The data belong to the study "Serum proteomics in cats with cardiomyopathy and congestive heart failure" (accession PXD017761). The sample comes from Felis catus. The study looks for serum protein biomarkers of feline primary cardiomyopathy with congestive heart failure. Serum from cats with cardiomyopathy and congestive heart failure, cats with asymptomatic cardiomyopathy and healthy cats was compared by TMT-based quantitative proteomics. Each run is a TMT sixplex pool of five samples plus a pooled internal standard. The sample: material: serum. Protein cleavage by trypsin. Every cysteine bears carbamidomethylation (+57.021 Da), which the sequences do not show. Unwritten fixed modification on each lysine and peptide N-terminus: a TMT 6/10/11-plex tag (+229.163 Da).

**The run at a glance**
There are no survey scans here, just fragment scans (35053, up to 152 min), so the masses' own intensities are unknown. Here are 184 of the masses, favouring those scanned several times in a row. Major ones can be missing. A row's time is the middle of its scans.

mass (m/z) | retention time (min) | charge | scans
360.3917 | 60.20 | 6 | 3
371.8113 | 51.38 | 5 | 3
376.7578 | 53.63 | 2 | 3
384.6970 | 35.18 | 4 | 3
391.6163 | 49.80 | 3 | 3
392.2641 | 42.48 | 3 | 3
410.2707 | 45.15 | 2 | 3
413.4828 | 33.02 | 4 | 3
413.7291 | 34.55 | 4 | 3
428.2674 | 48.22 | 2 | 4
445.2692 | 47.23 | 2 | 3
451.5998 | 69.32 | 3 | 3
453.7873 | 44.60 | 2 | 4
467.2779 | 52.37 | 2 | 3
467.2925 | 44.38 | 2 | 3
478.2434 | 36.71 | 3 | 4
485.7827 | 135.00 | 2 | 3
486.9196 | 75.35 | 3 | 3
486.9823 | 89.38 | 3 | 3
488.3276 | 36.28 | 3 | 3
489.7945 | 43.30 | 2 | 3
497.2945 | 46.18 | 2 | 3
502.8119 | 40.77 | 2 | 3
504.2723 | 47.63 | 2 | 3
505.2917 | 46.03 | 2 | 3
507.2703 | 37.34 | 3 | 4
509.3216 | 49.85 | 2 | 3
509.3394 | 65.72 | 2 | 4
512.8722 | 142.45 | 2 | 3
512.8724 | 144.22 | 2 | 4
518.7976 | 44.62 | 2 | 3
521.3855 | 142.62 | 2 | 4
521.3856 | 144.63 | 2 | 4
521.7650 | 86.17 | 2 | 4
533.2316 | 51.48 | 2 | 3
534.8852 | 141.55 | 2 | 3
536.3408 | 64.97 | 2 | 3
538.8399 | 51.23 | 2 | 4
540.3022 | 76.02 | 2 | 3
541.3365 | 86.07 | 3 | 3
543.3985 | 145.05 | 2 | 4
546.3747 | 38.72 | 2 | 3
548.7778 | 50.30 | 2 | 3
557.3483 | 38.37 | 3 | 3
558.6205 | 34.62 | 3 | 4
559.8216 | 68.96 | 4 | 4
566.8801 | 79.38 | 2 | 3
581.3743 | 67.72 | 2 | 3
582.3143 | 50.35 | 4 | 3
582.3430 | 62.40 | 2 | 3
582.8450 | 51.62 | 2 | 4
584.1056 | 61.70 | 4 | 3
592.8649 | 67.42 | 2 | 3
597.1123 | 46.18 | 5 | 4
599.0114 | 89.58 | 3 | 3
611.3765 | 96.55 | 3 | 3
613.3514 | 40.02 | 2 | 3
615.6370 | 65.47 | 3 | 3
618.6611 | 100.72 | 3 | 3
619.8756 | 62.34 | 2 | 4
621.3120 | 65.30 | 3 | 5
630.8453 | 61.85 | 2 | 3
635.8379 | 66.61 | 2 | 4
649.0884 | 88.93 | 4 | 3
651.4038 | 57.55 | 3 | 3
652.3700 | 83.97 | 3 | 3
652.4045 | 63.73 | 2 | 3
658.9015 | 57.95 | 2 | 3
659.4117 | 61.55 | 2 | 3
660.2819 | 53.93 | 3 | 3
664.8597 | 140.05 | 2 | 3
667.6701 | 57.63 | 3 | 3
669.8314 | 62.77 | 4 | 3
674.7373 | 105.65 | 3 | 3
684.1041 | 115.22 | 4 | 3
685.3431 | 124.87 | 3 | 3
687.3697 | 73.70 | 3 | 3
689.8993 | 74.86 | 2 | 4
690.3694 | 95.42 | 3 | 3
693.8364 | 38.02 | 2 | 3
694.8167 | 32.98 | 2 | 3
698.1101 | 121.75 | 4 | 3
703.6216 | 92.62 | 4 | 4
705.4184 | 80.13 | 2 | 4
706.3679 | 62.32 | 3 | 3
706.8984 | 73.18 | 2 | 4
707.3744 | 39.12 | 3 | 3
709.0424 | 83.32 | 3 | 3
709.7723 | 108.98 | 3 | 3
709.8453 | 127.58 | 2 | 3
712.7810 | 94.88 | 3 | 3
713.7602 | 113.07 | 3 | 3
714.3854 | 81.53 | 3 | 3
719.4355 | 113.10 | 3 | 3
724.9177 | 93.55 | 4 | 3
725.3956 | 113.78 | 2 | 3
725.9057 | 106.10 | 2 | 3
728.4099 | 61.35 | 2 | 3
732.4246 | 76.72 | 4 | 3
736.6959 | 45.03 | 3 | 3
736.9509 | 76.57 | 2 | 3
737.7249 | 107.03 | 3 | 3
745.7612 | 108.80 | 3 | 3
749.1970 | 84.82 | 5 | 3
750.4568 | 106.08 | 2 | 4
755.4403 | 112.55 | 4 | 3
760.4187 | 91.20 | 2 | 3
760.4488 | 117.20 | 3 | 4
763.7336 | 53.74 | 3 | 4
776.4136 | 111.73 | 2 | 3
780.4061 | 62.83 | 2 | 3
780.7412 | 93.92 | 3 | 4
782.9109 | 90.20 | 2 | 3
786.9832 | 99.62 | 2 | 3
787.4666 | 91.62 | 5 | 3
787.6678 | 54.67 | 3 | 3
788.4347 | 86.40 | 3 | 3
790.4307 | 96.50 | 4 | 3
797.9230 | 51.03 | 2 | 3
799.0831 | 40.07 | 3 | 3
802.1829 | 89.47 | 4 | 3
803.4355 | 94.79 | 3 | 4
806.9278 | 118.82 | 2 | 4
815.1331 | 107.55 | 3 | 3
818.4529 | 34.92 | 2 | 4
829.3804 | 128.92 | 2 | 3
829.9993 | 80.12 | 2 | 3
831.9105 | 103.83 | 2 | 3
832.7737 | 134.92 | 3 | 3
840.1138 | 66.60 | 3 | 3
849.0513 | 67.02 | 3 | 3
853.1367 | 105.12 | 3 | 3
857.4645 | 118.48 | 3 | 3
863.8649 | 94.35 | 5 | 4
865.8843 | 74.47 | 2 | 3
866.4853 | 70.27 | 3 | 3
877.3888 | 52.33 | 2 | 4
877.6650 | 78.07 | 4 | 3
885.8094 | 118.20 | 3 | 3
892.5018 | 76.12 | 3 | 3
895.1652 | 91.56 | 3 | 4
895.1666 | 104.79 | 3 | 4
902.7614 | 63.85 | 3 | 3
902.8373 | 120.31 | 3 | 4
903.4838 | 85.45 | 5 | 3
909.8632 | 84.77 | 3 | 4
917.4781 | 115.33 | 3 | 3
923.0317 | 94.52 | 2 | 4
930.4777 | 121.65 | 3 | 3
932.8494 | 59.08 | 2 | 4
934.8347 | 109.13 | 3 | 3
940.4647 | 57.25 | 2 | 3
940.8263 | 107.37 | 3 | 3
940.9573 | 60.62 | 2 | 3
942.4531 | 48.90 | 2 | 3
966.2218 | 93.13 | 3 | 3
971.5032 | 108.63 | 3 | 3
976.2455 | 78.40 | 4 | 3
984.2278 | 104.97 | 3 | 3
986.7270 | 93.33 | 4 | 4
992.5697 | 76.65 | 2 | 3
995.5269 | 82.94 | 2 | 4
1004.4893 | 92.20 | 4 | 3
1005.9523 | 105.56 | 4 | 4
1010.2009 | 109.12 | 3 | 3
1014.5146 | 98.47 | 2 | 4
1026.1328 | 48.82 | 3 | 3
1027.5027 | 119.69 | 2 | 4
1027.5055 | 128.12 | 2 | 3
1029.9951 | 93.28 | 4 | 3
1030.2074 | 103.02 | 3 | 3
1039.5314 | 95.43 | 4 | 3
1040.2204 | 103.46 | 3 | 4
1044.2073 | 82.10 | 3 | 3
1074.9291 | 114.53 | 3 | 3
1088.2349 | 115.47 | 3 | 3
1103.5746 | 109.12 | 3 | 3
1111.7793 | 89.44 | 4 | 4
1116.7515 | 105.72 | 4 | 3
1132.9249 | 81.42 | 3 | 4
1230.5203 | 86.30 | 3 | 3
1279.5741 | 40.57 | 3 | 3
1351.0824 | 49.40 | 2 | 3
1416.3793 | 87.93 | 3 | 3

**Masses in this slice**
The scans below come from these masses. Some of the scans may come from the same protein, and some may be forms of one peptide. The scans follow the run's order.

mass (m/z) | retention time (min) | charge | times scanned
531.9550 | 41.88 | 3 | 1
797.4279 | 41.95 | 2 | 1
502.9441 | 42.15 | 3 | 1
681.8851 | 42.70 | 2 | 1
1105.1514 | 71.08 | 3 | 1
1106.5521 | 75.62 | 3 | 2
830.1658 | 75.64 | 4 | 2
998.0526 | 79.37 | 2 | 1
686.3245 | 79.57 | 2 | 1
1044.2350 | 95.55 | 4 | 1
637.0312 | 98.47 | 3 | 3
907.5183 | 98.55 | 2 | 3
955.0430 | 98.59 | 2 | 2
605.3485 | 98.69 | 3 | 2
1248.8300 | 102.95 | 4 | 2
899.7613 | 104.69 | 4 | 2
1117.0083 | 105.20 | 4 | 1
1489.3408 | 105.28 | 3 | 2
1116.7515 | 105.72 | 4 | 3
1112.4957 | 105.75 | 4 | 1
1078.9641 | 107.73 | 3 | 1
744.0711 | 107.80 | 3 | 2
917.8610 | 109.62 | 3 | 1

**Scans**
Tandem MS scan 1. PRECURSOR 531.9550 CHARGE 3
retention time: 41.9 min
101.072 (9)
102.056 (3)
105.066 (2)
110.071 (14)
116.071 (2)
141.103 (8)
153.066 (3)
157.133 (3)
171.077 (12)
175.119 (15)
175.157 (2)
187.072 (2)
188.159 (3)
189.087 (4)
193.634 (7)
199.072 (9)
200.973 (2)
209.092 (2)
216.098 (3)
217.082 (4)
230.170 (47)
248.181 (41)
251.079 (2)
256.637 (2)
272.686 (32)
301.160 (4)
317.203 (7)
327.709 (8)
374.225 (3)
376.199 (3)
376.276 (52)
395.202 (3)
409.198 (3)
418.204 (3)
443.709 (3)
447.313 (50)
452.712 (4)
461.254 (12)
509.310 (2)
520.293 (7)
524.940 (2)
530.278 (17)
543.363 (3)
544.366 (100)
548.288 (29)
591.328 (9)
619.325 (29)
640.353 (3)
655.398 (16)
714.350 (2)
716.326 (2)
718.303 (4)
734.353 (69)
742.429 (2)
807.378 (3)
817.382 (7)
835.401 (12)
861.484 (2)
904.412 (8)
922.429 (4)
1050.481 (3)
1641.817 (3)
Assignments: 376.276 is y1, 447.313 is y2, 544.366 is y3, 272.686 is y3^2, 317.203 is b1, 374.225 is b2, 461.254 is b3, 548.288 is b4, 619.325 is b5, 734.353 is b6, 835.401 is b7, 922.429 is b8, 655.398 is y4-17, 742.429 is y5-17, 530.278 is b4-18, 817.382 is b7-18, 520.293 is a4, 591.328 is a5, 171.077 is internal-TS-18, 187.072 is internal-AD, 189.087 is internal-TS, 199.072 is internal-DT-18, 216.098 is internal-SQ, 217.082 is internal-DT, 101.072 is imm Q, 230.170 is intact tag
Peptide call: SGSSADTSQPAK - very strong, 99%

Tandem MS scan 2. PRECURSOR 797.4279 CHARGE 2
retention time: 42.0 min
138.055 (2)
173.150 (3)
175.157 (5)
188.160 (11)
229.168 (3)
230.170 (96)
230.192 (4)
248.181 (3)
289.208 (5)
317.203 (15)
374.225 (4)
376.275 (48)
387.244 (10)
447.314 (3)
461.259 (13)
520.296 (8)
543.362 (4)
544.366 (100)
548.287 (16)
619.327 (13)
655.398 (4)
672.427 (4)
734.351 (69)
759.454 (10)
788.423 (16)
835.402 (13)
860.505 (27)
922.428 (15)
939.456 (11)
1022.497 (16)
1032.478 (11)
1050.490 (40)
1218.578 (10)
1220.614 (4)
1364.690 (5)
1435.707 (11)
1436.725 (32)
The same neutral mass as scan 1, in a different charge state and at about the same time. Shared peaks include scan 1's b4, b5, b6, b7, b8, y1, y2 and y3.
Assignments: 376.275 is y1, 447.314 is y2, 544.366 is y3, 672.427 is y4, 759.454 is y5, 860.505 is y6, 317.203 is b1, 374.225 is b2, 461.259 is b3, 548.287 is b4, 619.327 is b5, 734.351 is b6, 835.402 is b7, 922.428 is b8, 1050.490 is b9, 1218.578 is b11, 655.398 is y4-17, 1032.478 is b9-18, 289.208 is a1, 520.296 is a4, 1022.497 is a9, 788.423 is precursor-18^2, 230.170 is intact tag
Peptide call: SGSSADTSQPAK - very strong, 99%

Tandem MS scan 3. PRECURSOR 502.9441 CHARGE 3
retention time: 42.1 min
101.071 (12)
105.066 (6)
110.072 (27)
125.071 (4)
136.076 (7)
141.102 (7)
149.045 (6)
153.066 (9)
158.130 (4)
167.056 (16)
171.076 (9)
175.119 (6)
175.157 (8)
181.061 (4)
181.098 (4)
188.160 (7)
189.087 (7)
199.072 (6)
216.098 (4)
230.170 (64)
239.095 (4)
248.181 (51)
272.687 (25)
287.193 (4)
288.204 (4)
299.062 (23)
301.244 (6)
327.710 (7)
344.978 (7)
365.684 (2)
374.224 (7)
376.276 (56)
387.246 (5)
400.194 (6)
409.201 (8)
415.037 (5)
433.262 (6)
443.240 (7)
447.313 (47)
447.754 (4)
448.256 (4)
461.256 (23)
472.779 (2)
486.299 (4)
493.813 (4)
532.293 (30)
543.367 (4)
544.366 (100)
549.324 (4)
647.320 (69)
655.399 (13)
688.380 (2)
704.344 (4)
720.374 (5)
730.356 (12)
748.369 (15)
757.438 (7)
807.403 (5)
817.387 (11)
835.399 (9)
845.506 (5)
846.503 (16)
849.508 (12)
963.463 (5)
Relative to scan 2, the neutral mass is about 87.03 Da lighter. Shared peaks include that scan's y1, y2 and y3. Moved by the same mass: that scan's b2 to 287.193 (b1 here), b3 to 374.224 (b2 here), b4 to 461.256 (b3 here), b5 to 532.293 (b4 here), b6 to 647.320 (b5 here).
Assignments: 376.276 is y1, 447.313 is y2, 544.366 is y3, 272.687 is y3^2, 287.193 is b1, 374.224 is b2, 461.256 is b3, 532.293 is b4, 647.320 is b5, 748.369 is b6, 835.399 is b7, 963.463 is b8, 655.399 is y4-17, 730.356 is b6-18, 817.387 is b7-18, 433.262 is a3, 720.374 is a6, 807.403 is a7, 171.076 is internal-TS-18, 189.087 is internal-TS, 216.098 is internal-SQ, 101.071 is imm Q, 230.170 is intact tag
Peptide call: GSSADTSQPAK - very strong, 99%

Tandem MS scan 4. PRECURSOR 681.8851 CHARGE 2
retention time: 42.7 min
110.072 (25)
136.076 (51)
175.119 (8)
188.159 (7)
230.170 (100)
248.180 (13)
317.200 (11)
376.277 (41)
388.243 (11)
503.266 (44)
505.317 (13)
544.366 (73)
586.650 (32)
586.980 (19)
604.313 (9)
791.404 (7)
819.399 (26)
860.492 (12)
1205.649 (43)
Compared with scan 3, the neutral mass is about 144.05 Da lighter. The peaks in common include that scan's y1 and y3. Shifted by that mass: that scan's b3 to 317.200 (b1 here), b4 to 388.243 (b2 here), b5 to 503.266 (b3 here), b6 to 604.313 (b4 here), b8 to 819.399 (b6 here).
Assignments: 376.277 is y1, 544.366 is y3, 860.492 is y6, 317.200 is b1, 388.243 is b2, 503.266 is b3, 604.313 is b4, 819.399 is b6, 791.404 is a6, 230.170 is intact tag
Peptide call: SADTSQPAK - very strong, 99%

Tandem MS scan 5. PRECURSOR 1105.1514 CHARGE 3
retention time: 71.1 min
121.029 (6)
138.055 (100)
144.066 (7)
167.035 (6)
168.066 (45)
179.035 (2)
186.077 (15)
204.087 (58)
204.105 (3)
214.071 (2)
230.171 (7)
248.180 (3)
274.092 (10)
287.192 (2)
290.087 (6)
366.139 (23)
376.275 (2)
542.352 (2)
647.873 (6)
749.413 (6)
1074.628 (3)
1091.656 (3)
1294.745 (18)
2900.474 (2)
Assignments: nothing assigned
Peptide call: no peptide assigned

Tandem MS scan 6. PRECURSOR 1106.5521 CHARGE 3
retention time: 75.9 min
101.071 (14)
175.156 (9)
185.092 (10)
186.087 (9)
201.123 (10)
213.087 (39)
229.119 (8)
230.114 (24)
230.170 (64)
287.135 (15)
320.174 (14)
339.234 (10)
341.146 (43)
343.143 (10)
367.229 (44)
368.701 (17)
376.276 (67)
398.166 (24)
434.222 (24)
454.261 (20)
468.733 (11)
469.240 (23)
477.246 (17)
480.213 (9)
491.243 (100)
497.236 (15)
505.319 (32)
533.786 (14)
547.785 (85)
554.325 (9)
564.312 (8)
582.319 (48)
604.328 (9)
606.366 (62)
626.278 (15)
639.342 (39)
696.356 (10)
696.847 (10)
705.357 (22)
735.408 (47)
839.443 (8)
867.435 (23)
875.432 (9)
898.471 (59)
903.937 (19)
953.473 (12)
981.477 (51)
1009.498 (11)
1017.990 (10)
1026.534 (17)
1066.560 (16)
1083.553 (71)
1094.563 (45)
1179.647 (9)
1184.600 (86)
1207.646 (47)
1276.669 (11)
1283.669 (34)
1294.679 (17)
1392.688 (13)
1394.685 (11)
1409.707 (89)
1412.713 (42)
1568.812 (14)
Assignments: 376.276 is y1, 505.319 is y2, 606.366 is y3, 735.408 is y4, 898.471 is y5, 1026.534 is y6, 1083.553 is y7, 1184.600 is y8, 1283.669 is y9, 1412.713 is y10, 1568.812 is y12, 367.229 is b1, 454.261 is b2, 582.319 is b3, 639.342 is b4, 320.174 is b4^2, 368.701 is b5^2, 867.435 is b6, 434.222 is b6^2, 981.477 is b7, 491.243 is b7^2, 1094.563 is b8, 547.785 is b8^2, 1207.646 is b9, 604.328 is b9^2, 1294.679 is b10, 1409.707 is b11, 705.357 is b11^2, 875.432 is b14^2, 903.937 is b15^2, 953.473 is b16^2, 1017.990 is b17^2, 1009.498 is y6-17, 564.312 is b3-18, 1276.669 is b10-18, 1392.688 is b11-17, 696.356 is b11-18^2, 696.847 is b11-17^2, 339.234 is a1, 554.325 is a3, 839.443 is a6, 1179.647 is a9, 185.092 is internal-DP-28, 186.087 is internal-QG, 201.123 is internal-LS, 213.087 is internal-DP, 229.119 is internal-VE, 287.135 is internal-TGQ, 341.146 is internal-PDQ, 343.143 is internal-PMN, 398.166 is internal-PDQG, 497.236 is internal-PDQGV, 626.278 is internal-PDQGVE, 101.071 is imm Q, 230.170 is intact tag
Peptide call: HSQGPMNLLSDPDQGVEVTGQYETEK - very strong, 99%

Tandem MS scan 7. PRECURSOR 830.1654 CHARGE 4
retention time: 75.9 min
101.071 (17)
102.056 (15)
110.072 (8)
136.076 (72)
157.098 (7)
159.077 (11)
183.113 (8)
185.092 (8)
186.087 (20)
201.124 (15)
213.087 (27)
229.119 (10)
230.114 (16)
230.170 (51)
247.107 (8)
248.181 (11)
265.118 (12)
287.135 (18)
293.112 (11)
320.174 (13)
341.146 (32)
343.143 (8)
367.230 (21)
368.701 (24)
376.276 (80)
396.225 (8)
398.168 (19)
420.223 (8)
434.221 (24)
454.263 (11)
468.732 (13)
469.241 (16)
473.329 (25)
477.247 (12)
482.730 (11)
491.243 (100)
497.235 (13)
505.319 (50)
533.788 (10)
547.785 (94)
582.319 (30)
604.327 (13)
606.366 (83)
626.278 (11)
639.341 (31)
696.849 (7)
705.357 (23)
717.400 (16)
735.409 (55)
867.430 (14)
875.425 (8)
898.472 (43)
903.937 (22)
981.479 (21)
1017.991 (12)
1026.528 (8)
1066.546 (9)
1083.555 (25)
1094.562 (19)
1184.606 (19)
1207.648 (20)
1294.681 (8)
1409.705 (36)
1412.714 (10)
The same neutral mass as scan 6, at another charge and at about the same time. Recurring here: that scan's y2, y3, y4, y5, y6, y7, y8 and y10.
Assignments: 376.276 is y1, 505.319 is y2, 606.366 is y3, 735.409 is y4, 898.472 is y5, 1026.528 is y6, 1083.555 is y7, 1184.606 is y8, 1412.714 is y10, 367.230 is b1, 454.263 is b2, 582.319 is b3, 639.341 is b4, 320.174 is b4^2, 368.701 is b5^2, 867.430 is b6, 434.221 is b6^2, 981.479 is b7, 491.243 is b7^2, 1094.562 is b8, 547.785 is b8^2, 1207.648 is b9, 604.327 is b9^2, 1294.681 is b10, 1409.705 is b11, 705.357 is b11^2, 875.425 is b14^2, 903.937 is b15^2, 1017.991 is b17^2, 717.400 is y4-18, 482.730 is b7-17^2, 696.849 is b11-17^2, 157.098 is internal-GV, 159.077 is internal-TG, 183.113 is internal-LS-18, 185.092 is internal-DP-28, 186.087 is internal-QG, 201.124 is internal-LS, 213.087 is internal-DP, 229.119 is internal-VE, 265.118 is internal-YE-28, 287.135 is internal-TGQ, 293.112 is internal-YE, 341.146 is internal-PDQ, 343.143 is internal-PMN, 398.168 is internal-PDQG, 497.235 is internal-PDQGV, 626.278 is internal-PDQGVE, 101.071 is imm Q, 102.056 is imm E, 110.072 is imm H, 136.076 is imm Y, 230.170 is intact tag
Peptide call: HSQGPMNLLSDPDQGVEVTGQYETEK - very strong, 99%

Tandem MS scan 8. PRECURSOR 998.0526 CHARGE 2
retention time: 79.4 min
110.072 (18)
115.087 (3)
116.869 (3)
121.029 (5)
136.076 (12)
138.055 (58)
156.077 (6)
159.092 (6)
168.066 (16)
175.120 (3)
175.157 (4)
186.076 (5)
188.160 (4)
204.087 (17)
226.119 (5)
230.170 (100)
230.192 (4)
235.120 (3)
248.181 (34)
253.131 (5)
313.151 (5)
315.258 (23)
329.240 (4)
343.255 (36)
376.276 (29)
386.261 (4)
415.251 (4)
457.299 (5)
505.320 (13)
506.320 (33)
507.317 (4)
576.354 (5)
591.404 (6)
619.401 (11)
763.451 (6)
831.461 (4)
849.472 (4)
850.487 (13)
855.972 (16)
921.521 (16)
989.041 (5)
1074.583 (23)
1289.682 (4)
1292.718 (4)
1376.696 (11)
Assignments: 376.276 is y1, 505.320 is y2, 576.354 is y3, 849.472 is y5, 1074.583 is y7, 1289.682 is y10, 1376.696 is y11, 343.255 is b1, 506.320 is b2, 619.401 is b3, 763.451 is b5, 850.487 is b6, 921.521 is b7, 831.461 is y5-18, 315.258 is a1, 591.404 is a3, 989.041 is precursor-18^2, 226.119 is internal-PQ, 313.151 is internal-PQS, 136.076 is imm Y, 159.092 is imm W, 230.170 is intact tag
Peptide call: IYISGSAPQSWAEK - very strong, 99%

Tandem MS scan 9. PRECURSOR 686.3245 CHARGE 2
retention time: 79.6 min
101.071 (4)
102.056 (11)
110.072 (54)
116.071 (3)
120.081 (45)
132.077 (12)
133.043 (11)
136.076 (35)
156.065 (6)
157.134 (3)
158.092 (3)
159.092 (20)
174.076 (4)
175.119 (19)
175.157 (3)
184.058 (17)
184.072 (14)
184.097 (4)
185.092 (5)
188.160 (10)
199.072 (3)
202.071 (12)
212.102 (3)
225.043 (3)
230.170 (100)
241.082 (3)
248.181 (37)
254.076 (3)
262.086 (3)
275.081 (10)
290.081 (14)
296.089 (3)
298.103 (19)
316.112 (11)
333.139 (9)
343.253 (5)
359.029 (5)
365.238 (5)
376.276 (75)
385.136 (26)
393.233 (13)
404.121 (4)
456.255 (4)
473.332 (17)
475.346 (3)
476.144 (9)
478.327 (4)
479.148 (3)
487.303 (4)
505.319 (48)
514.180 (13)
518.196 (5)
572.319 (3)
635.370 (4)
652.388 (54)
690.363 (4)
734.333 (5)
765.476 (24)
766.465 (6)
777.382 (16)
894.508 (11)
Assignments: nothing assigned
Peptide call: no reliable match

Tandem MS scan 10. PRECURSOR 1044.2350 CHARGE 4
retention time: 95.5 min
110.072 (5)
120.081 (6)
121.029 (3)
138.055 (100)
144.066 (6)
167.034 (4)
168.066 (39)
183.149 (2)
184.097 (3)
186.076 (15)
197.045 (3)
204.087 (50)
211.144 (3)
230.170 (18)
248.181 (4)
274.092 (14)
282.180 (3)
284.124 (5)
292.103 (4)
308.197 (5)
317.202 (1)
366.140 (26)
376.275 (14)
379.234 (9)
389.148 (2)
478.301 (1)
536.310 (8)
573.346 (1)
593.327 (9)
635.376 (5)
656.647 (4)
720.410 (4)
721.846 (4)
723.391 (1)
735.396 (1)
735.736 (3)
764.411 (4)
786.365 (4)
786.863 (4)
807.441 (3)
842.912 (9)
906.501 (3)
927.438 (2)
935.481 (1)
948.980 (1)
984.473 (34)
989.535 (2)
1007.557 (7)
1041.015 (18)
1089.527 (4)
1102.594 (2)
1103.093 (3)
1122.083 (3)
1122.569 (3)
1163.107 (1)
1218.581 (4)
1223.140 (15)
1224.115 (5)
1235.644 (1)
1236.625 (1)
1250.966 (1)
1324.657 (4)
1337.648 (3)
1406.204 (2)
Assignments: 376.275 is y1, 723.391 is y4, 1235.644 is y9, 573.346 is b3, 720.410 is b4, 807.441 is b5, 906.501 is b6, 1007.557 is b7, 989.535 is b7-18, 138.055 is HexNAc fragment oxonium, 144.066 is HexNAc fragment oxonium, 168.066 is HexNAc-2H2O oxonium, 186.076 is HexNAc-H2O oxonium, 204.087 is HexNAc oxonium, 366.140 is HexHexNAc oxonium, 1223.140 is Y1^2, 1324.657 is Y2^2, 120.081 is imm F, 230.170 is intact tag
Peptide call: ETLFSVTPGLNMTMDK plus an N-glycan near 1931 Da; its composition is open, taking the precursor as the M+1 isotope peak - strong, 90%

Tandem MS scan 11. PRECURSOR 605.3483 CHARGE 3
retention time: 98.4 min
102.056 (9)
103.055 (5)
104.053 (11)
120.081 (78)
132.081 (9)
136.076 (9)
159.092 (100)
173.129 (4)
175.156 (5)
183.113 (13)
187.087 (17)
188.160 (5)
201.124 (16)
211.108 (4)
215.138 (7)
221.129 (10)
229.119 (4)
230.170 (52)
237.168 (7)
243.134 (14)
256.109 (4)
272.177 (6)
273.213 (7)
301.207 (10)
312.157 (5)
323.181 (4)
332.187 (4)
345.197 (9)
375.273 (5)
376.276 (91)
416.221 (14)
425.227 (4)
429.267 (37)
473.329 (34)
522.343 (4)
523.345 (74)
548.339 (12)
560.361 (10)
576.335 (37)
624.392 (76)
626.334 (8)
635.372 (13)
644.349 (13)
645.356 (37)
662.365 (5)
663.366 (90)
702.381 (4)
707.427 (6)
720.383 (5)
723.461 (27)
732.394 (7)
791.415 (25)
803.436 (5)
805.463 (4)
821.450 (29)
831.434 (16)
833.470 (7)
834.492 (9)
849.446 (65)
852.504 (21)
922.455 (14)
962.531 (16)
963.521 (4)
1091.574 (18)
Assignments: 376.276 is y1, 523.345 is y2, 624.392 is y3, 723.461 is y4, 852.504 is y5, 301.207 is b1, 429.267 is b2, 576.335 is b3, 663.366 is b4, 849.446 is b5, 962.531 is b6, 1091.574 is b7, 834.492 is y5-18, 645.356 is b4-18, 831.434 is b5-18, 273.213 is a1, 548.339 is a3, 635.372 is a4, 821.450 is a5, 173.129 is internal-VT-28, 183.113 is internal-VT-18, 201.124 is internal-VT, 211.108 is internal-EV-18, 215.138 is internal-IE-28, 229.119 is internal-EV, 243.134 is internal-IE, 102.056 is imm E, 120.081 is imm F, 159.092 is imm W, 230.170 is intact tag
Peptide call: AQFSWIEVTFK - very strong, 99%

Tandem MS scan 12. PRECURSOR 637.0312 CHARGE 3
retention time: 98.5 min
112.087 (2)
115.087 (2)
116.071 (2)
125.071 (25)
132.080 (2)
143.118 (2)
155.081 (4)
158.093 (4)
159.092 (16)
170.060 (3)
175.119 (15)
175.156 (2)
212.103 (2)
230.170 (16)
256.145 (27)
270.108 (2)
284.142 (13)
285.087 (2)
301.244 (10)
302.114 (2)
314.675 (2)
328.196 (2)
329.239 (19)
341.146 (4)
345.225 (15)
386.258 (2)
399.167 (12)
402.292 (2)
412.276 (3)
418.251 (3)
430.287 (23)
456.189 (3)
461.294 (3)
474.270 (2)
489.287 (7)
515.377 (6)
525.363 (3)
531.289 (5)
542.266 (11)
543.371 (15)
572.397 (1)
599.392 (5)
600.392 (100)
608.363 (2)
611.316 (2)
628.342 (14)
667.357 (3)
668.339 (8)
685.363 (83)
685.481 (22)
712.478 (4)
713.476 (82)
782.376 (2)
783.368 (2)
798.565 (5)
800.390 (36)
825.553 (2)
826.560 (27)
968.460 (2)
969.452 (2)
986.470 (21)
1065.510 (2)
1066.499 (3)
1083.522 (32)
Assignments: 175.119 is y1, 345.225 is y3, 474.270 is y4, 531.289 is y5, 628.342 is y6, 314.675 is y6^2, 685.363 is y7, 800.390 is y8, 986.470 is y9, 1083.522 is y10, 542.266 is y10^2, 329.239 is b1, 430.287 is b2, 543.371 is b3, 600.392 is b4, 713.476 is b5, 826.560 is b6, 158.093 is y1-17, 328.196 is y3-17, 611.316 is y6-17, 667.357 is y7-18, 668.339 is y7-17, 782.376 is y8-18, 783.368 is y8-17, 968.460 is y9-18, 969.452 is y9-17, 1065.510 is y10-18, 1066.499 is y10-17, 412.276 is b2-18, 525.363 is b3-18, 301.244 is a1, 402.292 is a2, 515.377 is a3, 572.397 is a4, 685.481 is a5, 798.565 is a6, 155.081 is internal-GP, 212.103 is internal-GPG, 256.145 is internal-PW-28, 270.108 is internal-DGP, 284.142 is internal-PW, 302.114 is internal-WD, 341.146 is internal-GPGE, 399.167 is internal-PWD, 456.189 is internal-PWDG, 112.087 is imm R-17, 159.092 is imm W, 230.170 is intact tag
Peptide call: VTIGLLPWDGPGEGLR - very strong, 99%

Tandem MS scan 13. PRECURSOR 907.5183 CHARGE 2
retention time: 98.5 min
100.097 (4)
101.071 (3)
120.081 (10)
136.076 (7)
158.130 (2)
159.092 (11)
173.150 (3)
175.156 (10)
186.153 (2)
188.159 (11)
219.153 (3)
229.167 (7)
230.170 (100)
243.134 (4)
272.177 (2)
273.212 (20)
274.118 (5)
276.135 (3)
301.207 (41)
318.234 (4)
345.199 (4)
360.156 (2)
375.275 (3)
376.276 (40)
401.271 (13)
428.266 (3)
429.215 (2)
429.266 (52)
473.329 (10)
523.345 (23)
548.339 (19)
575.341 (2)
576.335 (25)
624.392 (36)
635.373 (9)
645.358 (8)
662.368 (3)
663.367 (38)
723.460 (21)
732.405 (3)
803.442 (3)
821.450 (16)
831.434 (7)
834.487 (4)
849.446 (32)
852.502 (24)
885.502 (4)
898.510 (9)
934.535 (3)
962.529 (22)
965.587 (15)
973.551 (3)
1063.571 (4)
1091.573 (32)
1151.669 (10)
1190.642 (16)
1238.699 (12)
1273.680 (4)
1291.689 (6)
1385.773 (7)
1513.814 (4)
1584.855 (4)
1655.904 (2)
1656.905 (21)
Same neutral mass as scan 11, in a different charge state and at about the same time. Recurring here: that scan's b5, b6, b7, y1, y2, y3, y4 and y5.
Assignments: 376.276 is y1, 523.345 is y2, 624.392 is y3, 723.460 is y4, 852.502 is y5, 965.587 is y6, 1151.669 is y7, 1238.699 is y8, 1385.773 is y9, 1513.814 is y10, 301.207 is b1, 429.266 is b2, 576.335 is b3, 663.367 is b4, 849.446 is b5, 962.529 is b6, 1091.573 is b7, 1190.642 is b8, 1291.689 is b9, 834.487 is y5-18, 645.358 is b4-18, 831.434 is b5-18, 1273.680 is b9-18, 273.212 is a1, 401.271 is a2, 548.339 is a3, 635.373 is a4, 821.450 is a5, 934.535 is a6, 1063.571 is a7, 898.510 is precursor-18^2, 243.134 is internal-IE, 274.118 is internal-SW, 276.135 is internal-QF, 429.215 is internal-WIE, 101.071 is imm Q, 120.081 is imm F, 159.092 is imm W, 230.170 is intact tag
Peptide call: AQFSWIEVTFK - very strong, 99%

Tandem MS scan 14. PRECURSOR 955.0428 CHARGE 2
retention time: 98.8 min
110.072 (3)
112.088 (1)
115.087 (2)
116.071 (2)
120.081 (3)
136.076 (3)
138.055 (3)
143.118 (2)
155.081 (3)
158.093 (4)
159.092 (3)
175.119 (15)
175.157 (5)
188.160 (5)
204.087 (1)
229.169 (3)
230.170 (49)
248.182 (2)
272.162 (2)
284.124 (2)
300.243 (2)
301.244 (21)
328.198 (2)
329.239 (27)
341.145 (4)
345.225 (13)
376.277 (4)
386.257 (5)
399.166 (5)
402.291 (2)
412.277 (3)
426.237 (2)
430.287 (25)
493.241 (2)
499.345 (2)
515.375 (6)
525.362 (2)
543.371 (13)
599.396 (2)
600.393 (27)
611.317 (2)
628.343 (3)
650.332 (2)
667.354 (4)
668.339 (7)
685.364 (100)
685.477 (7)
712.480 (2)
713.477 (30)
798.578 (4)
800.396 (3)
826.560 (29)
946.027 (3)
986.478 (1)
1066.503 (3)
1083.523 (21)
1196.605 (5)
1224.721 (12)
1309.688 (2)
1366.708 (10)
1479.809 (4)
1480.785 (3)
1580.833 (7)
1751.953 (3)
Same neutral mass as scan 12, in a different charge state and at about the same time. The peaks in common include that scan's b6, y1, y3, y6, y7, y8, y9 and y10.
Assignments: 175.119 is y1, 345.225 is y3, 628.343 is y6, 685.364 is y7, 800.396 is y8, 986.478 is y9, 1083.523 is y10, 1196.605 is y11, 1309.688 is y12, 1366.708 is y13, 1479.809 is y14, 1580.833 is y15, 329.239 is b1, 430.287 is b2, 543.371 is b3, 600.393 is b4, 713.477 is b5, 826.560 is b6, 1224.721 is b9, 158.093 is y1-17, 328.198 is y3-17, 611.317 is y6-17, 667.354 is y7-18, 668.339 is y7-17, 1066.503 is y10-17, 412.277 is b2-18, 525.362 is b3-18, 301.244 is a1, 402.291 is a2, 515.375 is a3, 155.081 is internal-GP, 272.162 is internal-TIG, 284.124 is internal-PGE, 341.145 is internal-GPGE, 399.166 is internal-PWD, 112.088 is imm R-17, 159.092 is imm W, 230.170 is intact tag
Peptide call: VTIGLLPWDGPGEGLR - very strong, 99%

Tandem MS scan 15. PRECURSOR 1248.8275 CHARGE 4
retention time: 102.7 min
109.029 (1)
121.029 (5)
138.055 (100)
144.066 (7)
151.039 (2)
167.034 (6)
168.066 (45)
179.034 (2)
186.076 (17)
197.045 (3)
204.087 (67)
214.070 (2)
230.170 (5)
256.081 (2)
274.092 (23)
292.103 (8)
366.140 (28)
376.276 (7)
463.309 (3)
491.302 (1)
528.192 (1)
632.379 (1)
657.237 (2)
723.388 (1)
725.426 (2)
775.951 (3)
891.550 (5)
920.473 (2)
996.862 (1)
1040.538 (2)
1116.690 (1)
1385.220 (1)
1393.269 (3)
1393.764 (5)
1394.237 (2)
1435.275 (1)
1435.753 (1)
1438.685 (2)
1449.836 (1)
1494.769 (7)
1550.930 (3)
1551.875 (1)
Assignments: 376.276 is y1, 491.302 is y2, 723.388 is y4, 1435.753 is y11, 1116.690 is b5, 632.379 is b6^2, 1449.836 is b8, 725.426 is b8^2, 775.951 is b9^2, 138.055 is HexNAc fragment oxonium, 144.066 is HexNAc fragment oxonium, 168.066 is HexNAc-2H2O oxonium, 186.076 is HexNAc-H2O oxonium, 204.087 is HexNAc oxonium, 274.092 is NeuAc-H2O oxonium, 292.103 is NeuAc oxonium, 366.140 is HexHexNAc oxonium, 528.192 is Hex2HexNAc oxonium, 657.237 is HexHexNAcNeuAc oxonium, 996.862 is Y1^3, 1393.269 is Y0^2, 230.170 is intact tag, 1393.764 is Y0^2 13C
Peptide call: WKETLFSVTPGLN(+2204.77)MTMDK as its M+2 isotope - strong, 90%

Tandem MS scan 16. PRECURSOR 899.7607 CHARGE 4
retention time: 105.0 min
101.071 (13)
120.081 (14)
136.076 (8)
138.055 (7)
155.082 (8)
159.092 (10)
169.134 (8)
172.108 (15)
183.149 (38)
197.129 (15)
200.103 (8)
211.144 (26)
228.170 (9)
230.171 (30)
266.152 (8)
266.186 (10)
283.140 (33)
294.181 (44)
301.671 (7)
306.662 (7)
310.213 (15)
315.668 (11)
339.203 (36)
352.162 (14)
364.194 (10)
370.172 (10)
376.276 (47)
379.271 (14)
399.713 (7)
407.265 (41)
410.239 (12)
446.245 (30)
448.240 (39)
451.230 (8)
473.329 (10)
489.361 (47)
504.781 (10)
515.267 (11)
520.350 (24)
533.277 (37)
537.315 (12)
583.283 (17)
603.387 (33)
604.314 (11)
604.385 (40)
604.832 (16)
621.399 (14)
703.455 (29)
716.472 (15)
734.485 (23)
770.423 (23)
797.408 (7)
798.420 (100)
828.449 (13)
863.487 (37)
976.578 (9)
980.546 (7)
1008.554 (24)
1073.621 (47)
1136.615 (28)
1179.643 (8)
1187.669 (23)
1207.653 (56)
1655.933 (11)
Assignments: 376.276 is y1, 489.361 is y2, 604.385 is y3, 703.455 is y4, 863.487 is y5, 976.578 is y6, 1073.621 is y7, 537.315 is y7^2, 1187.669 is y8, 828.449 is y13^2, 446.245 is b2, 533.277 is b3, 798.420 is b6, 1008.554 is b8, 1136.615 is b9, 1207.653 is b10, 294.181 is y3-17^2, 515.267 is b3-18, 770.423 is a6, 155.082 is internal-PG, 169.134 is internal-PV-28, 172.108 is internal-QA-28, 183.149 is internal-PI-28, 197.129 is internal-PV, 200.103 is internal-QA, 211.144 is internal-PI, 266.152 is internal-PPA, 283.140 is internal-PGQ, 310.213 is internal-PVI, 339.203 is internal-PIQ, 370.172 is internal-PGQS, 407.265 is internal-PPVI, 410.239 is internal-APIQ, 520.350 is internal-PPVIL, 583.283 is internal-PGQSVN, 621.399 is internal-PPVILT, 101.071 is imm Q, 230.171 is intact tag
Peptide call: TDSPPAPIQAPPVILTLPGQSVNPLCVDIK - very strong, 99%

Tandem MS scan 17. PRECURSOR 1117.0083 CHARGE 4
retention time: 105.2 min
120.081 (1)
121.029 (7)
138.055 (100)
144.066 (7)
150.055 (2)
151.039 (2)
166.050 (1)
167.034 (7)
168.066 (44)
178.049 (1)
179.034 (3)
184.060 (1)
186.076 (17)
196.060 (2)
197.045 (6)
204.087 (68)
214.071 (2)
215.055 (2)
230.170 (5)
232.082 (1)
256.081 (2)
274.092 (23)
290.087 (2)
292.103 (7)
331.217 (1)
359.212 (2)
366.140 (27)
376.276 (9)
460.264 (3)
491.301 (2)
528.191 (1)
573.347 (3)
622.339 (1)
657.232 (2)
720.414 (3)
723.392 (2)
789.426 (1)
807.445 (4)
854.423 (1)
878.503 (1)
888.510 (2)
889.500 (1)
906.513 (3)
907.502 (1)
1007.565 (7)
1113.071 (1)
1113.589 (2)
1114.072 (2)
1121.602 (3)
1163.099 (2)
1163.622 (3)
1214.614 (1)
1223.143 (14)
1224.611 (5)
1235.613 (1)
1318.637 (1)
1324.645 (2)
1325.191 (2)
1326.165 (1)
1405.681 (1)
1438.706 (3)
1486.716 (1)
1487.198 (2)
Assignments: 376.276 is y1, 491.301 is y2, 622.339 is y3, 723.392 is y4, 854.423 is y5, 1235.613 is y9, 359.212 is b1, 460.264 is b2, 573.347 is b3, 720.414 is b4, 807.445 is b5, 906.513 is b6, 1007.565 is b7, 789.426 is b5-18, 888.510 is b6-18, 331.217 is a1, 138.055 is HexNAc fragment oxonium, 144.066 is HexNAc fragment oxonium, 168.066 is HexNAc-2H2O oxonium, 186.076 is HexNAc-H2O oxonium, 204.087 is HexNAc oxonium, 366.140 is HexHexNAc oxonium, 528.191 is Hex2HexNAc oxonium, 1121.602 is Y0^2, 1223.143 is Y1^2, 1405.681 is Y3^2, 1486.716 is Y4^2, 120.081 is imm F, 230.170 is intact tag
Peptide call: ETLFSVTPGLNMTMDK plus an N-glycan near 2223 Da; its composition is open - strong, 90%

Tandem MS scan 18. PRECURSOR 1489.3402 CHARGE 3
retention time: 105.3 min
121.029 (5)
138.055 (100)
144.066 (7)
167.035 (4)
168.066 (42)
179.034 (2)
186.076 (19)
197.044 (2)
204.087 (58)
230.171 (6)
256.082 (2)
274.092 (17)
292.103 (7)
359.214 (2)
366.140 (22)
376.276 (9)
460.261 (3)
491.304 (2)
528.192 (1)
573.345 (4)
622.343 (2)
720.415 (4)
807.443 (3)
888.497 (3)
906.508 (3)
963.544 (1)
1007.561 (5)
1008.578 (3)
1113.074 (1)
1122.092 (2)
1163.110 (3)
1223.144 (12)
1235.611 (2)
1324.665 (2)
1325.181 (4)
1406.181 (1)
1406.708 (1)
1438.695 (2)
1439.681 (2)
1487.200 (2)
Assignments: 376.276 is y1, 491.304 is y2, 622.343 is y3, 359.214 is b1, 460.261 is b2, 573.345 is b3, 720.415 is b4, 807.443 is b5, 906.508 is b6, 1007.561 is b7, 888.497 is b6-18, 138.055 is HexNAc fragment oxonium, 144.066 is HexNAc fragment oxonium, 168.066 is HexNAc-2H2O oxonium, 186.076 is HexNAc-H2O oxonium, 204.087 is HexNAc oxonium, 366.140 is HexHexNAc oxonium, 528.192 is Hex2HexNAc oxonium, 1223.144 is Y1^2, 1324.665 is Y2^2, 230.171 is intact tag
Peptide call: ETLFSVTPGLNMTMDK plus an N-glycan near 2223 Da; its composition is open, taking the precursor as the M+1 isotope peak - strong, 90%

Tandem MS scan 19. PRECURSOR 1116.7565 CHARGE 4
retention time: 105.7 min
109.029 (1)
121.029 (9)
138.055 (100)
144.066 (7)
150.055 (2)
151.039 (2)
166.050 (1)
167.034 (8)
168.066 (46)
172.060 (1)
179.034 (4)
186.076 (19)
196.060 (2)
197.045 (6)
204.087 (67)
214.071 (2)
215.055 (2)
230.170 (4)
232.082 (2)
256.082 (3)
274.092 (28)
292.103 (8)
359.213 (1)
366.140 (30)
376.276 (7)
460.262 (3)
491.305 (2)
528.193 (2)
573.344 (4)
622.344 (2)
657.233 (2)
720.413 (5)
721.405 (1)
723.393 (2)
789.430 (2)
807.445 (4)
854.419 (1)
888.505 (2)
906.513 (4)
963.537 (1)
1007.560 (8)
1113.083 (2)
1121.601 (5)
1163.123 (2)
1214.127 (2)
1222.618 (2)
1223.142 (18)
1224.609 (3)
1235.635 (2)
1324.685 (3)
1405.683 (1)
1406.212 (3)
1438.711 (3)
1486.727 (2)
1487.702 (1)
Assignments: 376.276 is y1, 491.305 is y2, 622.344 is y3, 723.393 is y4, 1235.635 is y9, 359.213 is b1, 460.262 is b2, 573.344 is b3, 720.413 is b4, 807.445 is b5, 906.513 is b6, 1007.560 is b7, 789.430 is b5-18, 888.505 is b6-18, 138.055 is HexNAc fragment oxonium, 144.066 is HexNAc fragment oxonium, 168.066 is HexNAc-2H2O oxonium, 186.076 is HexNAc-H2O oxonium, 204.087 is HexNAc oxonium, 274.092 is NeuAc-H2O oxonium, 292.103 is NeuAc oxonium, 366.140 is HexHexNAc oxonium, 528.193 is Hex2HexNAc oxonium, 657.233 is HexHexNAcNeuAc oxonium, 1121.601 is Y0^2, 1223.142 is Y1^2, 1324.685 is Y2^2, 1486.727 is Y4^2, 230.170 is intact tag
Peptide call: ETLFSVTPGLNMTMDK, glycosylated (about 2222 Da of glycan, composition uncertain) - strong, 90%

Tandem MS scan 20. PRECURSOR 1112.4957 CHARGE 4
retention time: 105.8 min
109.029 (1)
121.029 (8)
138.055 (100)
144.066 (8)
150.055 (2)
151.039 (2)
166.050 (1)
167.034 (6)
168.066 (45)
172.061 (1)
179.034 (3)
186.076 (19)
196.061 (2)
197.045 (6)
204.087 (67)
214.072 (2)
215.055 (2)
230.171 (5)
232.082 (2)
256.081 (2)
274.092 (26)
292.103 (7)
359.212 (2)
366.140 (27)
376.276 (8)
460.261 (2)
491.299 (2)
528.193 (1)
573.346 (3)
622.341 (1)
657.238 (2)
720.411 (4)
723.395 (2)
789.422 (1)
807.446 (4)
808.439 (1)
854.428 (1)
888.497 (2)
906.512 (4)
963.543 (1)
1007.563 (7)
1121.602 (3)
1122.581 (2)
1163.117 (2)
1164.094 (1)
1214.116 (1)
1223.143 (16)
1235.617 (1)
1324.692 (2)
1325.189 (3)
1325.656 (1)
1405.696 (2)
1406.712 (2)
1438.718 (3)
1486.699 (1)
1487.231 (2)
Assignments: 376.276 is y1, 491.299 is y2, 622.341 is y3, 723.395 is y4, 854.428 is y5, 1235.617 is y9, 359.212 is b1, 460.261 is b2, 573.346 is b3, 720.411 is b4, 807.446 is b5, 906.512 is b6, 1007.563 is b7, 789.422 is b5-18, 888.497 is b6-18, 138.055 is HexNAc fragment oxonium, 144.066 is HexNAc fragment oxonium, 168.066 is HexNAc-2H2O oxonium, 186.076 is HexNAc-H2O oxonium, 204.087 is HexNAc oxonium, 274.092 is NeuAc-H2O oxonium, 292.103 is NeuAc oxonium, 366.140 is HexHexNAc oxonium, 528.193 is Hex2HexNAc oxonium, 657.238 is HexHexNAcNeuAc oxonium, 1121.602 is Y0^2, 1223.143 is Y1^2, 1324.692 is Y2^2, 1405.696 is Y3^2, 230.171 is intact tag, 1325.189 is Y2^2 13C
Peptide call: ETLFSVTPGLN(+2204.77)MTMDK - strong, 90%

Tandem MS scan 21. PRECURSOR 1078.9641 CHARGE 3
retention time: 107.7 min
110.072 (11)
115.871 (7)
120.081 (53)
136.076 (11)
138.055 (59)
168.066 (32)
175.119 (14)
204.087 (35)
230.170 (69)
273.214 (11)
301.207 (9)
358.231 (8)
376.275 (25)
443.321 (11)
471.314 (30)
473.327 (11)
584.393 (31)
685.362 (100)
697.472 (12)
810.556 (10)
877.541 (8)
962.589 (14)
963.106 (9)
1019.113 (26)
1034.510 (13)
Assignments: 175.119 is y1, 685.362 is y7, 301.207 is b1, 358.231 is b2, 471.314 is b3, 584.393 is b4, 697.472 is b5, 810.556 is b6, 877.541 is b13^2, 962.589 is b15^2, 273.214 is a1, 443.321 is a3, 230.170 is intact tag
Peptide call: AGLLLLSSPDKVTIGLLPWDGPGEGLR as its M+2 isotope - strong, 90%

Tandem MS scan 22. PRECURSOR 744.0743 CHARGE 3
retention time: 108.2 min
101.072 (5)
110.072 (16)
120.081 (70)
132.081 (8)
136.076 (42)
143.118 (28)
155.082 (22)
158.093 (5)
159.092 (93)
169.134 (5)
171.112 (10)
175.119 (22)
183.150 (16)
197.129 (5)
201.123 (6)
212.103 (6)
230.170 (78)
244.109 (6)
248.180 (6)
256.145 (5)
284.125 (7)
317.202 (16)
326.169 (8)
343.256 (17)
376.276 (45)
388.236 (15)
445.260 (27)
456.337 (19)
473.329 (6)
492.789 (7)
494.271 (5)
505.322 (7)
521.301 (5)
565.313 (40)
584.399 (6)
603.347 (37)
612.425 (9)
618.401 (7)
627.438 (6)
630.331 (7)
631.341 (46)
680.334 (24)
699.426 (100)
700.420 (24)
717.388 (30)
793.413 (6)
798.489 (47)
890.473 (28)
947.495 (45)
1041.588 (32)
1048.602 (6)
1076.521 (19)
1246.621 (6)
Assignments: 175.119 is y1, 494.271 is y4, 565.313 is y5, 680.334 is y6, 793.413 is y7, 890.473 is y8, 947.495 is y9, 1076.521 is y10, 1246.621 is y12, 343.256 is b1, 456.337 is b2, 584.399 is b3, 699.426 is b4, 798.489 is b5, 1041.588 is b7, 158.093 is y1-17, 143.118 is internal-GI-28, 155.082 is internal-GP, 171.112 is internal-GI, 244.109 is internal-WG, 284.125 is internal-EGP, 326.169 is internal-PID, 101.072 is imm Q, 120.081 is imm F, 159.092 is imm W, 230.170 is intact tag
Peptide call: LIQDVWGIEGPIDAAFTR - very strong, 99%

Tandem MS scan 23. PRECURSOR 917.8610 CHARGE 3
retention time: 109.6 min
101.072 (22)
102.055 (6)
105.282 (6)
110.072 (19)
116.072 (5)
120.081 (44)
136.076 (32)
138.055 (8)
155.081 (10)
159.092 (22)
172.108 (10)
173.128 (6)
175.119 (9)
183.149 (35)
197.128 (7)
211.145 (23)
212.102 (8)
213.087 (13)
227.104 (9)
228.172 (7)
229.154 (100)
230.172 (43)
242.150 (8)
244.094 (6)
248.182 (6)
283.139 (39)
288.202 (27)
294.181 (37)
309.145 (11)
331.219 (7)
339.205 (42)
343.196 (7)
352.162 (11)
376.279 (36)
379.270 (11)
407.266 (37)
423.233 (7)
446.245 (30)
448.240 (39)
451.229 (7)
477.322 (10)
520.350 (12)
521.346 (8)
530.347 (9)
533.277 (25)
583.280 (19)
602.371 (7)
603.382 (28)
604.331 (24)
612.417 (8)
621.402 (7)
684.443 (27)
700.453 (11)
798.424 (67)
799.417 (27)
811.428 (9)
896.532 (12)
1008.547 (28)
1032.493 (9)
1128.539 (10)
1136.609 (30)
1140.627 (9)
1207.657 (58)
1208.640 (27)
Compared with scan 16, the neutral mass is about 844.45 Da lighter. Recurring here: scan 16's b2, b3, b6, b8, b9 and b10.
Assignments: 229.154 is y2, 343.196 is y3, 811.428 is y8, 331.219 is b1, 446.245 is b2, 533.277 is b3, 798.424 is b6, 1008.547 is b8, 1136.609 is b9, 1207.657 is b10, 211.145 is y2-18, 283.139 is internal-PGQ, 294.181 is internal-PPV, 339.205 is internal-PIQ, 407.266 is internal-PPVI, 520.350 is internal-PPVIL, 583.280 is internal-PGQSVN, 101.072 is imm Q, 230.172 is intact tag
Peptide call: TDSPPAPIQAPPVILTLPGQSVNPL - strong, 90%

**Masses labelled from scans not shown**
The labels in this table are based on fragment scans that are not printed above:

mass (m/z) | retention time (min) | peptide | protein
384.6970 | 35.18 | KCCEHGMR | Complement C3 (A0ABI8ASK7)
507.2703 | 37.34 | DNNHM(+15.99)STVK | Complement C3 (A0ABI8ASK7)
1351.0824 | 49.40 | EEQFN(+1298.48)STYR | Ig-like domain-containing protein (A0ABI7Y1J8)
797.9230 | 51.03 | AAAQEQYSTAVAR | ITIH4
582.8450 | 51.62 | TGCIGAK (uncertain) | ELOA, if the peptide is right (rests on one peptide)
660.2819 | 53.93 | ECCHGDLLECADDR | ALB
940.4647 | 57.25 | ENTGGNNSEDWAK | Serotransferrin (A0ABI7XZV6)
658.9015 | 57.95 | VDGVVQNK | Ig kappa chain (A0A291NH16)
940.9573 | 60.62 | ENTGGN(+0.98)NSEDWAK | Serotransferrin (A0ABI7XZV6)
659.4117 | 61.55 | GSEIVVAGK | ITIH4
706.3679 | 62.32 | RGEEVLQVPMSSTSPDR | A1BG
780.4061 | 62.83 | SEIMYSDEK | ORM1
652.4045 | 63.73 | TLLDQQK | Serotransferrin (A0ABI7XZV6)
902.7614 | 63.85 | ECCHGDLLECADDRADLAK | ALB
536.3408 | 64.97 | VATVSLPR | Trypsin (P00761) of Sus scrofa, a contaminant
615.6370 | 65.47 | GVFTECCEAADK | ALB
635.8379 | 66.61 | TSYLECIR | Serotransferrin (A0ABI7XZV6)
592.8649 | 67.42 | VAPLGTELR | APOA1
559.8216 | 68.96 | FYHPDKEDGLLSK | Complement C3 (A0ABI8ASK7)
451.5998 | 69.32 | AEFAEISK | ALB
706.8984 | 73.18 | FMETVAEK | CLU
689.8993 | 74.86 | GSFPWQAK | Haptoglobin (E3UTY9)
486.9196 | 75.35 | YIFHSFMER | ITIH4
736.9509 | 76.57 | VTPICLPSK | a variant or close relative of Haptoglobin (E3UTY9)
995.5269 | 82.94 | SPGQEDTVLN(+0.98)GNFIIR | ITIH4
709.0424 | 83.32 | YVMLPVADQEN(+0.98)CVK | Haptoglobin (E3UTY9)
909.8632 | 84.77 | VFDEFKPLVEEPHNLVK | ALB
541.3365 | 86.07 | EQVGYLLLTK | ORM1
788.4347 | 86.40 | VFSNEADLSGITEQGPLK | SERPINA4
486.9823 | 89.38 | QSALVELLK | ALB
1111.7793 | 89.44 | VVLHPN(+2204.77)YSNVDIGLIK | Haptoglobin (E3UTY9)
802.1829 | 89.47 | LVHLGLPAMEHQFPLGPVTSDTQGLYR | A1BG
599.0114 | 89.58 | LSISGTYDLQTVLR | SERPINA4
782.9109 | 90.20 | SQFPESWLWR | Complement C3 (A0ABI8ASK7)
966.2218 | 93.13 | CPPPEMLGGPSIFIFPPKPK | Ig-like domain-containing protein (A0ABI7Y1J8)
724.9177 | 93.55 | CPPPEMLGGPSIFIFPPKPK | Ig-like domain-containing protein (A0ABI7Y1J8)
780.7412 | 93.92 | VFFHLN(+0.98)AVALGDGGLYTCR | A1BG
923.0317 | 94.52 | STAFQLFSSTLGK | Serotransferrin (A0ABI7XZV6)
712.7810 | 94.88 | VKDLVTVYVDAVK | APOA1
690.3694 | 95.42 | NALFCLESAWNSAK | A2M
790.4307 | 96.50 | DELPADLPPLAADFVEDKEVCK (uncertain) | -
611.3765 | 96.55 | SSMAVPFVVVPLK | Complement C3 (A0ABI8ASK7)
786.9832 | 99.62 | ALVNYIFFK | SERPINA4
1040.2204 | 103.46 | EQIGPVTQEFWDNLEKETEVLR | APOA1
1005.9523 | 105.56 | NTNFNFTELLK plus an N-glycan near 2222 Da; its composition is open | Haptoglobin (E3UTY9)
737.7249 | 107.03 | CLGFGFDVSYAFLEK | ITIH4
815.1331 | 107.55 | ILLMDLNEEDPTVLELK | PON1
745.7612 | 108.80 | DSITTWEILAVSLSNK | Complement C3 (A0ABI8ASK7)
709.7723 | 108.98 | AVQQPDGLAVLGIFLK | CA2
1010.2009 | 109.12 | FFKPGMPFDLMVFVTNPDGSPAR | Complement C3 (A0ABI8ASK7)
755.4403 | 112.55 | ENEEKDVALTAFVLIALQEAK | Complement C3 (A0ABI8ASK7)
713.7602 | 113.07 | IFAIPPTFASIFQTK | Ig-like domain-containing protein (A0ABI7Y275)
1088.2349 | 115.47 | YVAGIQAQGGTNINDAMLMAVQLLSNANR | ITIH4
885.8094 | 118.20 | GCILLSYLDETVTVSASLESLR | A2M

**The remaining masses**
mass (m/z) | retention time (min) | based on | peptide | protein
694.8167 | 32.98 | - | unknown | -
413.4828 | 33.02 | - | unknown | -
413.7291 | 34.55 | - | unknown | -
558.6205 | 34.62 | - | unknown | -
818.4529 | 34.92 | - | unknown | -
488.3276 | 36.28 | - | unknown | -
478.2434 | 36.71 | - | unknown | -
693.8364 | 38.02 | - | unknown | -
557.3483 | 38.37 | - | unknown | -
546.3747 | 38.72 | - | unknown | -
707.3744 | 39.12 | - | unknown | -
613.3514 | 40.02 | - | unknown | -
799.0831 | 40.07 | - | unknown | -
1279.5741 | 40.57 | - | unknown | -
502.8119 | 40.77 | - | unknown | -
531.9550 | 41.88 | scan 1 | SGSSADTSQPAK | ITIH4
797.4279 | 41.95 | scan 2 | SGSSADTSQPAK | ITIH4
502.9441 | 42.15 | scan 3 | GSSADTSQPAK | ITIH4
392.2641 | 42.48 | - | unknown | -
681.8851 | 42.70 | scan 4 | SADTSQPAK | ITIH4
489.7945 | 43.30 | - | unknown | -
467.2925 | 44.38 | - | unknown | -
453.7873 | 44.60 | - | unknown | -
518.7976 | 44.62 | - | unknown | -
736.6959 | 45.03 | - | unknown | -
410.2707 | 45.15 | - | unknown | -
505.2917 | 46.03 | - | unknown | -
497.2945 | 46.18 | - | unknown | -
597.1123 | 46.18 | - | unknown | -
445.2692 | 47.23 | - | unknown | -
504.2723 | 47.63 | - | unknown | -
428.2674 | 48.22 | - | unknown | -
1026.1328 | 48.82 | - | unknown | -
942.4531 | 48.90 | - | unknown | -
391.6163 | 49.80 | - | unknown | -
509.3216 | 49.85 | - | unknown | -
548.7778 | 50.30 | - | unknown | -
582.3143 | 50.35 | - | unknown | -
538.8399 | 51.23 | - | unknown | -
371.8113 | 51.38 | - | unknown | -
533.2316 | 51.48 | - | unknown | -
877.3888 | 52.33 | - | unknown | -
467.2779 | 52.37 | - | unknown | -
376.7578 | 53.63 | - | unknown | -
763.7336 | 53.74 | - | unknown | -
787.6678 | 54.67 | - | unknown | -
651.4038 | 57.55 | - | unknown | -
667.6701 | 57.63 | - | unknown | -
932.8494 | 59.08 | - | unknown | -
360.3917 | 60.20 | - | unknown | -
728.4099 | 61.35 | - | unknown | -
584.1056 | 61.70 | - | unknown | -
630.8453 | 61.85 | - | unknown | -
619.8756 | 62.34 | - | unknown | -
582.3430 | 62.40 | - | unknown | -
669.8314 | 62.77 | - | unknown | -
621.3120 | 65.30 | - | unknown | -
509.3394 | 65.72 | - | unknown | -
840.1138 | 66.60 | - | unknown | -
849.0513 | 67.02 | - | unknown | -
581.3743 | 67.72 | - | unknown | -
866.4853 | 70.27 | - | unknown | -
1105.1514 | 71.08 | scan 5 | unknown | -
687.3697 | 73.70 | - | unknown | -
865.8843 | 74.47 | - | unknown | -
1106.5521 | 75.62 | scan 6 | HSQGPMNLLSDPDQGVEVTGQYETEK | ITIH4
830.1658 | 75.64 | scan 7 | HSQGPMNLLSDPDQGVEVTGQYETEK | ITIH4
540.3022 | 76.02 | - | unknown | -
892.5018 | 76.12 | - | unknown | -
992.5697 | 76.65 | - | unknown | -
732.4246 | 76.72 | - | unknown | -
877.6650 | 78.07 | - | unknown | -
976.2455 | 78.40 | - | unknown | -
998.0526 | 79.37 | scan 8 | IYISGSAPQSWAEK | VTN
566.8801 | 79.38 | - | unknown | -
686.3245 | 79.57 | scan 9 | unknown | -
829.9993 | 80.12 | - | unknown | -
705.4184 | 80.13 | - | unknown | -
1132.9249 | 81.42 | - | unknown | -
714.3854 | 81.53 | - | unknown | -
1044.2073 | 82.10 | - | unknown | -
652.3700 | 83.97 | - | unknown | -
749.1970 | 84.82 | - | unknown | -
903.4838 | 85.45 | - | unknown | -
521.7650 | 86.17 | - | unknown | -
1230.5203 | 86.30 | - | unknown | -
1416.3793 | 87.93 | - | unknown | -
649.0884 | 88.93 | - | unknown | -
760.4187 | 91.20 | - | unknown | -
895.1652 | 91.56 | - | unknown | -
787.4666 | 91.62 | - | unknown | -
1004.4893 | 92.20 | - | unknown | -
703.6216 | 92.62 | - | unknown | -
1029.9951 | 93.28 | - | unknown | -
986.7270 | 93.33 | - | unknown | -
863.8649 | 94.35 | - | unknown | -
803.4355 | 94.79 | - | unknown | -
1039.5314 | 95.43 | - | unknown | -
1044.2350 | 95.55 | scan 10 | ETLFSVTPGLNMTMDK carrying about 1931 Da of N-glycan of unsettled composition, taking the precursor as the M+1 isotope peak | ITIH4
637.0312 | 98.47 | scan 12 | VTIGLLPWDGPGEGLR | ITIH4
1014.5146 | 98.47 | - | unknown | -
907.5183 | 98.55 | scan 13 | AQFSWIEVTFK | ITIH4
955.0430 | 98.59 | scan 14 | VTIGLLPWDGPGEGLR | ITIH4
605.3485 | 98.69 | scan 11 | AQFSWIEVTFK | ITIH4
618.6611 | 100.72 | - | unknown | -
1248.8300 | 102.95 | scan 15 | WKETLFSVTPGLN(+2204.77)MTMDK as its M+2 isotope | ITIH4
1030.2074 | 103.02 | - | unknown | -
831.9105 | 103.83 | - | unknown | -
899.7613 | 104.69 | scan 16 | TDSPPAPIQAPPVILTLPGQSVNPLCVDIK | ITIH4
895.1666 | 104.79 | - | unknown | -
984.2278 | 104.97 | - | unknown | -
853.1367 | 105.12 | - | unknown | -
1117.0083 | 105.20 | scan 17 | ETLFSVTPGLNMTMDK carrying about 2223 Da of N-glycan of unsettled composition | ITIH4
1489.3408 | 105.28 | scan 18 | ETLFSVTPGLNMTMDK with an N-glycan of about 2223 Da, composition not settled, taking the precursor as the M+1 isotope peak | ITIH4
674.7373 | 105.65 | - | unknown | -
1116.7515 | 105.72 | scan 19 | ETLFSVTPGLNMTMDK plus an N-glycan near 2222 Da; its composition is open | ITIH4
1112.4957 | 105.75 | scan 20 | ETLFSVTPGLN(+2204.77)MTMDK | ITIH4
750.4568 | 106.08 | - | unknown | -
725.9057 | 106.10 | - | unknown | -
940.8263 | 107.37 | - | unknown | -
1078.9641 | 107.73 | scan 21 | AGLLLLSSPDKVTIGLLPWDGPGEGLR as its M+2 isotope | ITIH4
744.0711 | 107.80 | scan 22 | LIQDVWGIEGPIDAAFTR | VTN
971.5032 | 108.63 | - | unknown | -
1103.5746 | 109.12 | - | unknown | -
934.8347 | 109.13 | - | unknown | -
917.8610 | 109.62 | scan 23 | TDSPPAPIQAPPVILTLPGQSVNPL | ITIH4
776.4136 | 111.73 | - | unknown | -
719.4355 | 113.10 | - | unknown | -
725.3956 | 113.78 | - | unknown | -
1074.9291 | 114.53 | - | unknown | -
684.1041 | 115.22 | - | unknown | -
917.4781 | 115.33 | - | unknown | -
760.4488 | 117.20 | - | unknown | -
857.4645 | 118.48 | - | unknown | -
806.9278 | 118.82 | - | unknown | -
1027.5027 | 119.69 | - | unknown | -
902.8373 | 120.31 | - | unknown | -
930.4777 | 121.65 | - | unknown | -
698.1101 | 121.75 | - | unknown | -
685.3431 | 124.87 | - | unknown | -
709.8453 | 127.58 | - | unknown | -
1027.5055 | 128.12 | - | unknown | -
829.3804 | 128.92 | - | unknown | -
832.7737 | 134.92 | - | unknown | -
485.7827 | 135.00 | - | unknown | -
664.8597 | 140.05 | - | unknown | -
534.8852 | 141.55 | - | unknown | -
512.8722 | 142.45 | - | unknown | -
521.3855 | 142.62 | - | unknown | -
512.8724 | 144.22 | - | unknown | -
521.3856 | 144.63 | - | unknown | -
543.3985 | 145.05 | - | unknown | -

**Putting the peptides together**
- Scans 1, 2, 3, 4, 6, 7, 10, 11, 12, 13, 14, 15, 16, 17, 18, 19, 20, 21 and 23: 11 peptides of Inter-alpha-trypsin inhibitor heavy chain 4 (ITIH4, A0ABI7XZM6). These scans cover residues 768-846 and 872-916 of its 988 residues.
- Scans 8 and 22: 2 peptides of SMB domain-containing protein (VTN, A0ABI8A335). These scans cover residues 186-203 and 345-358 of its 468 residues.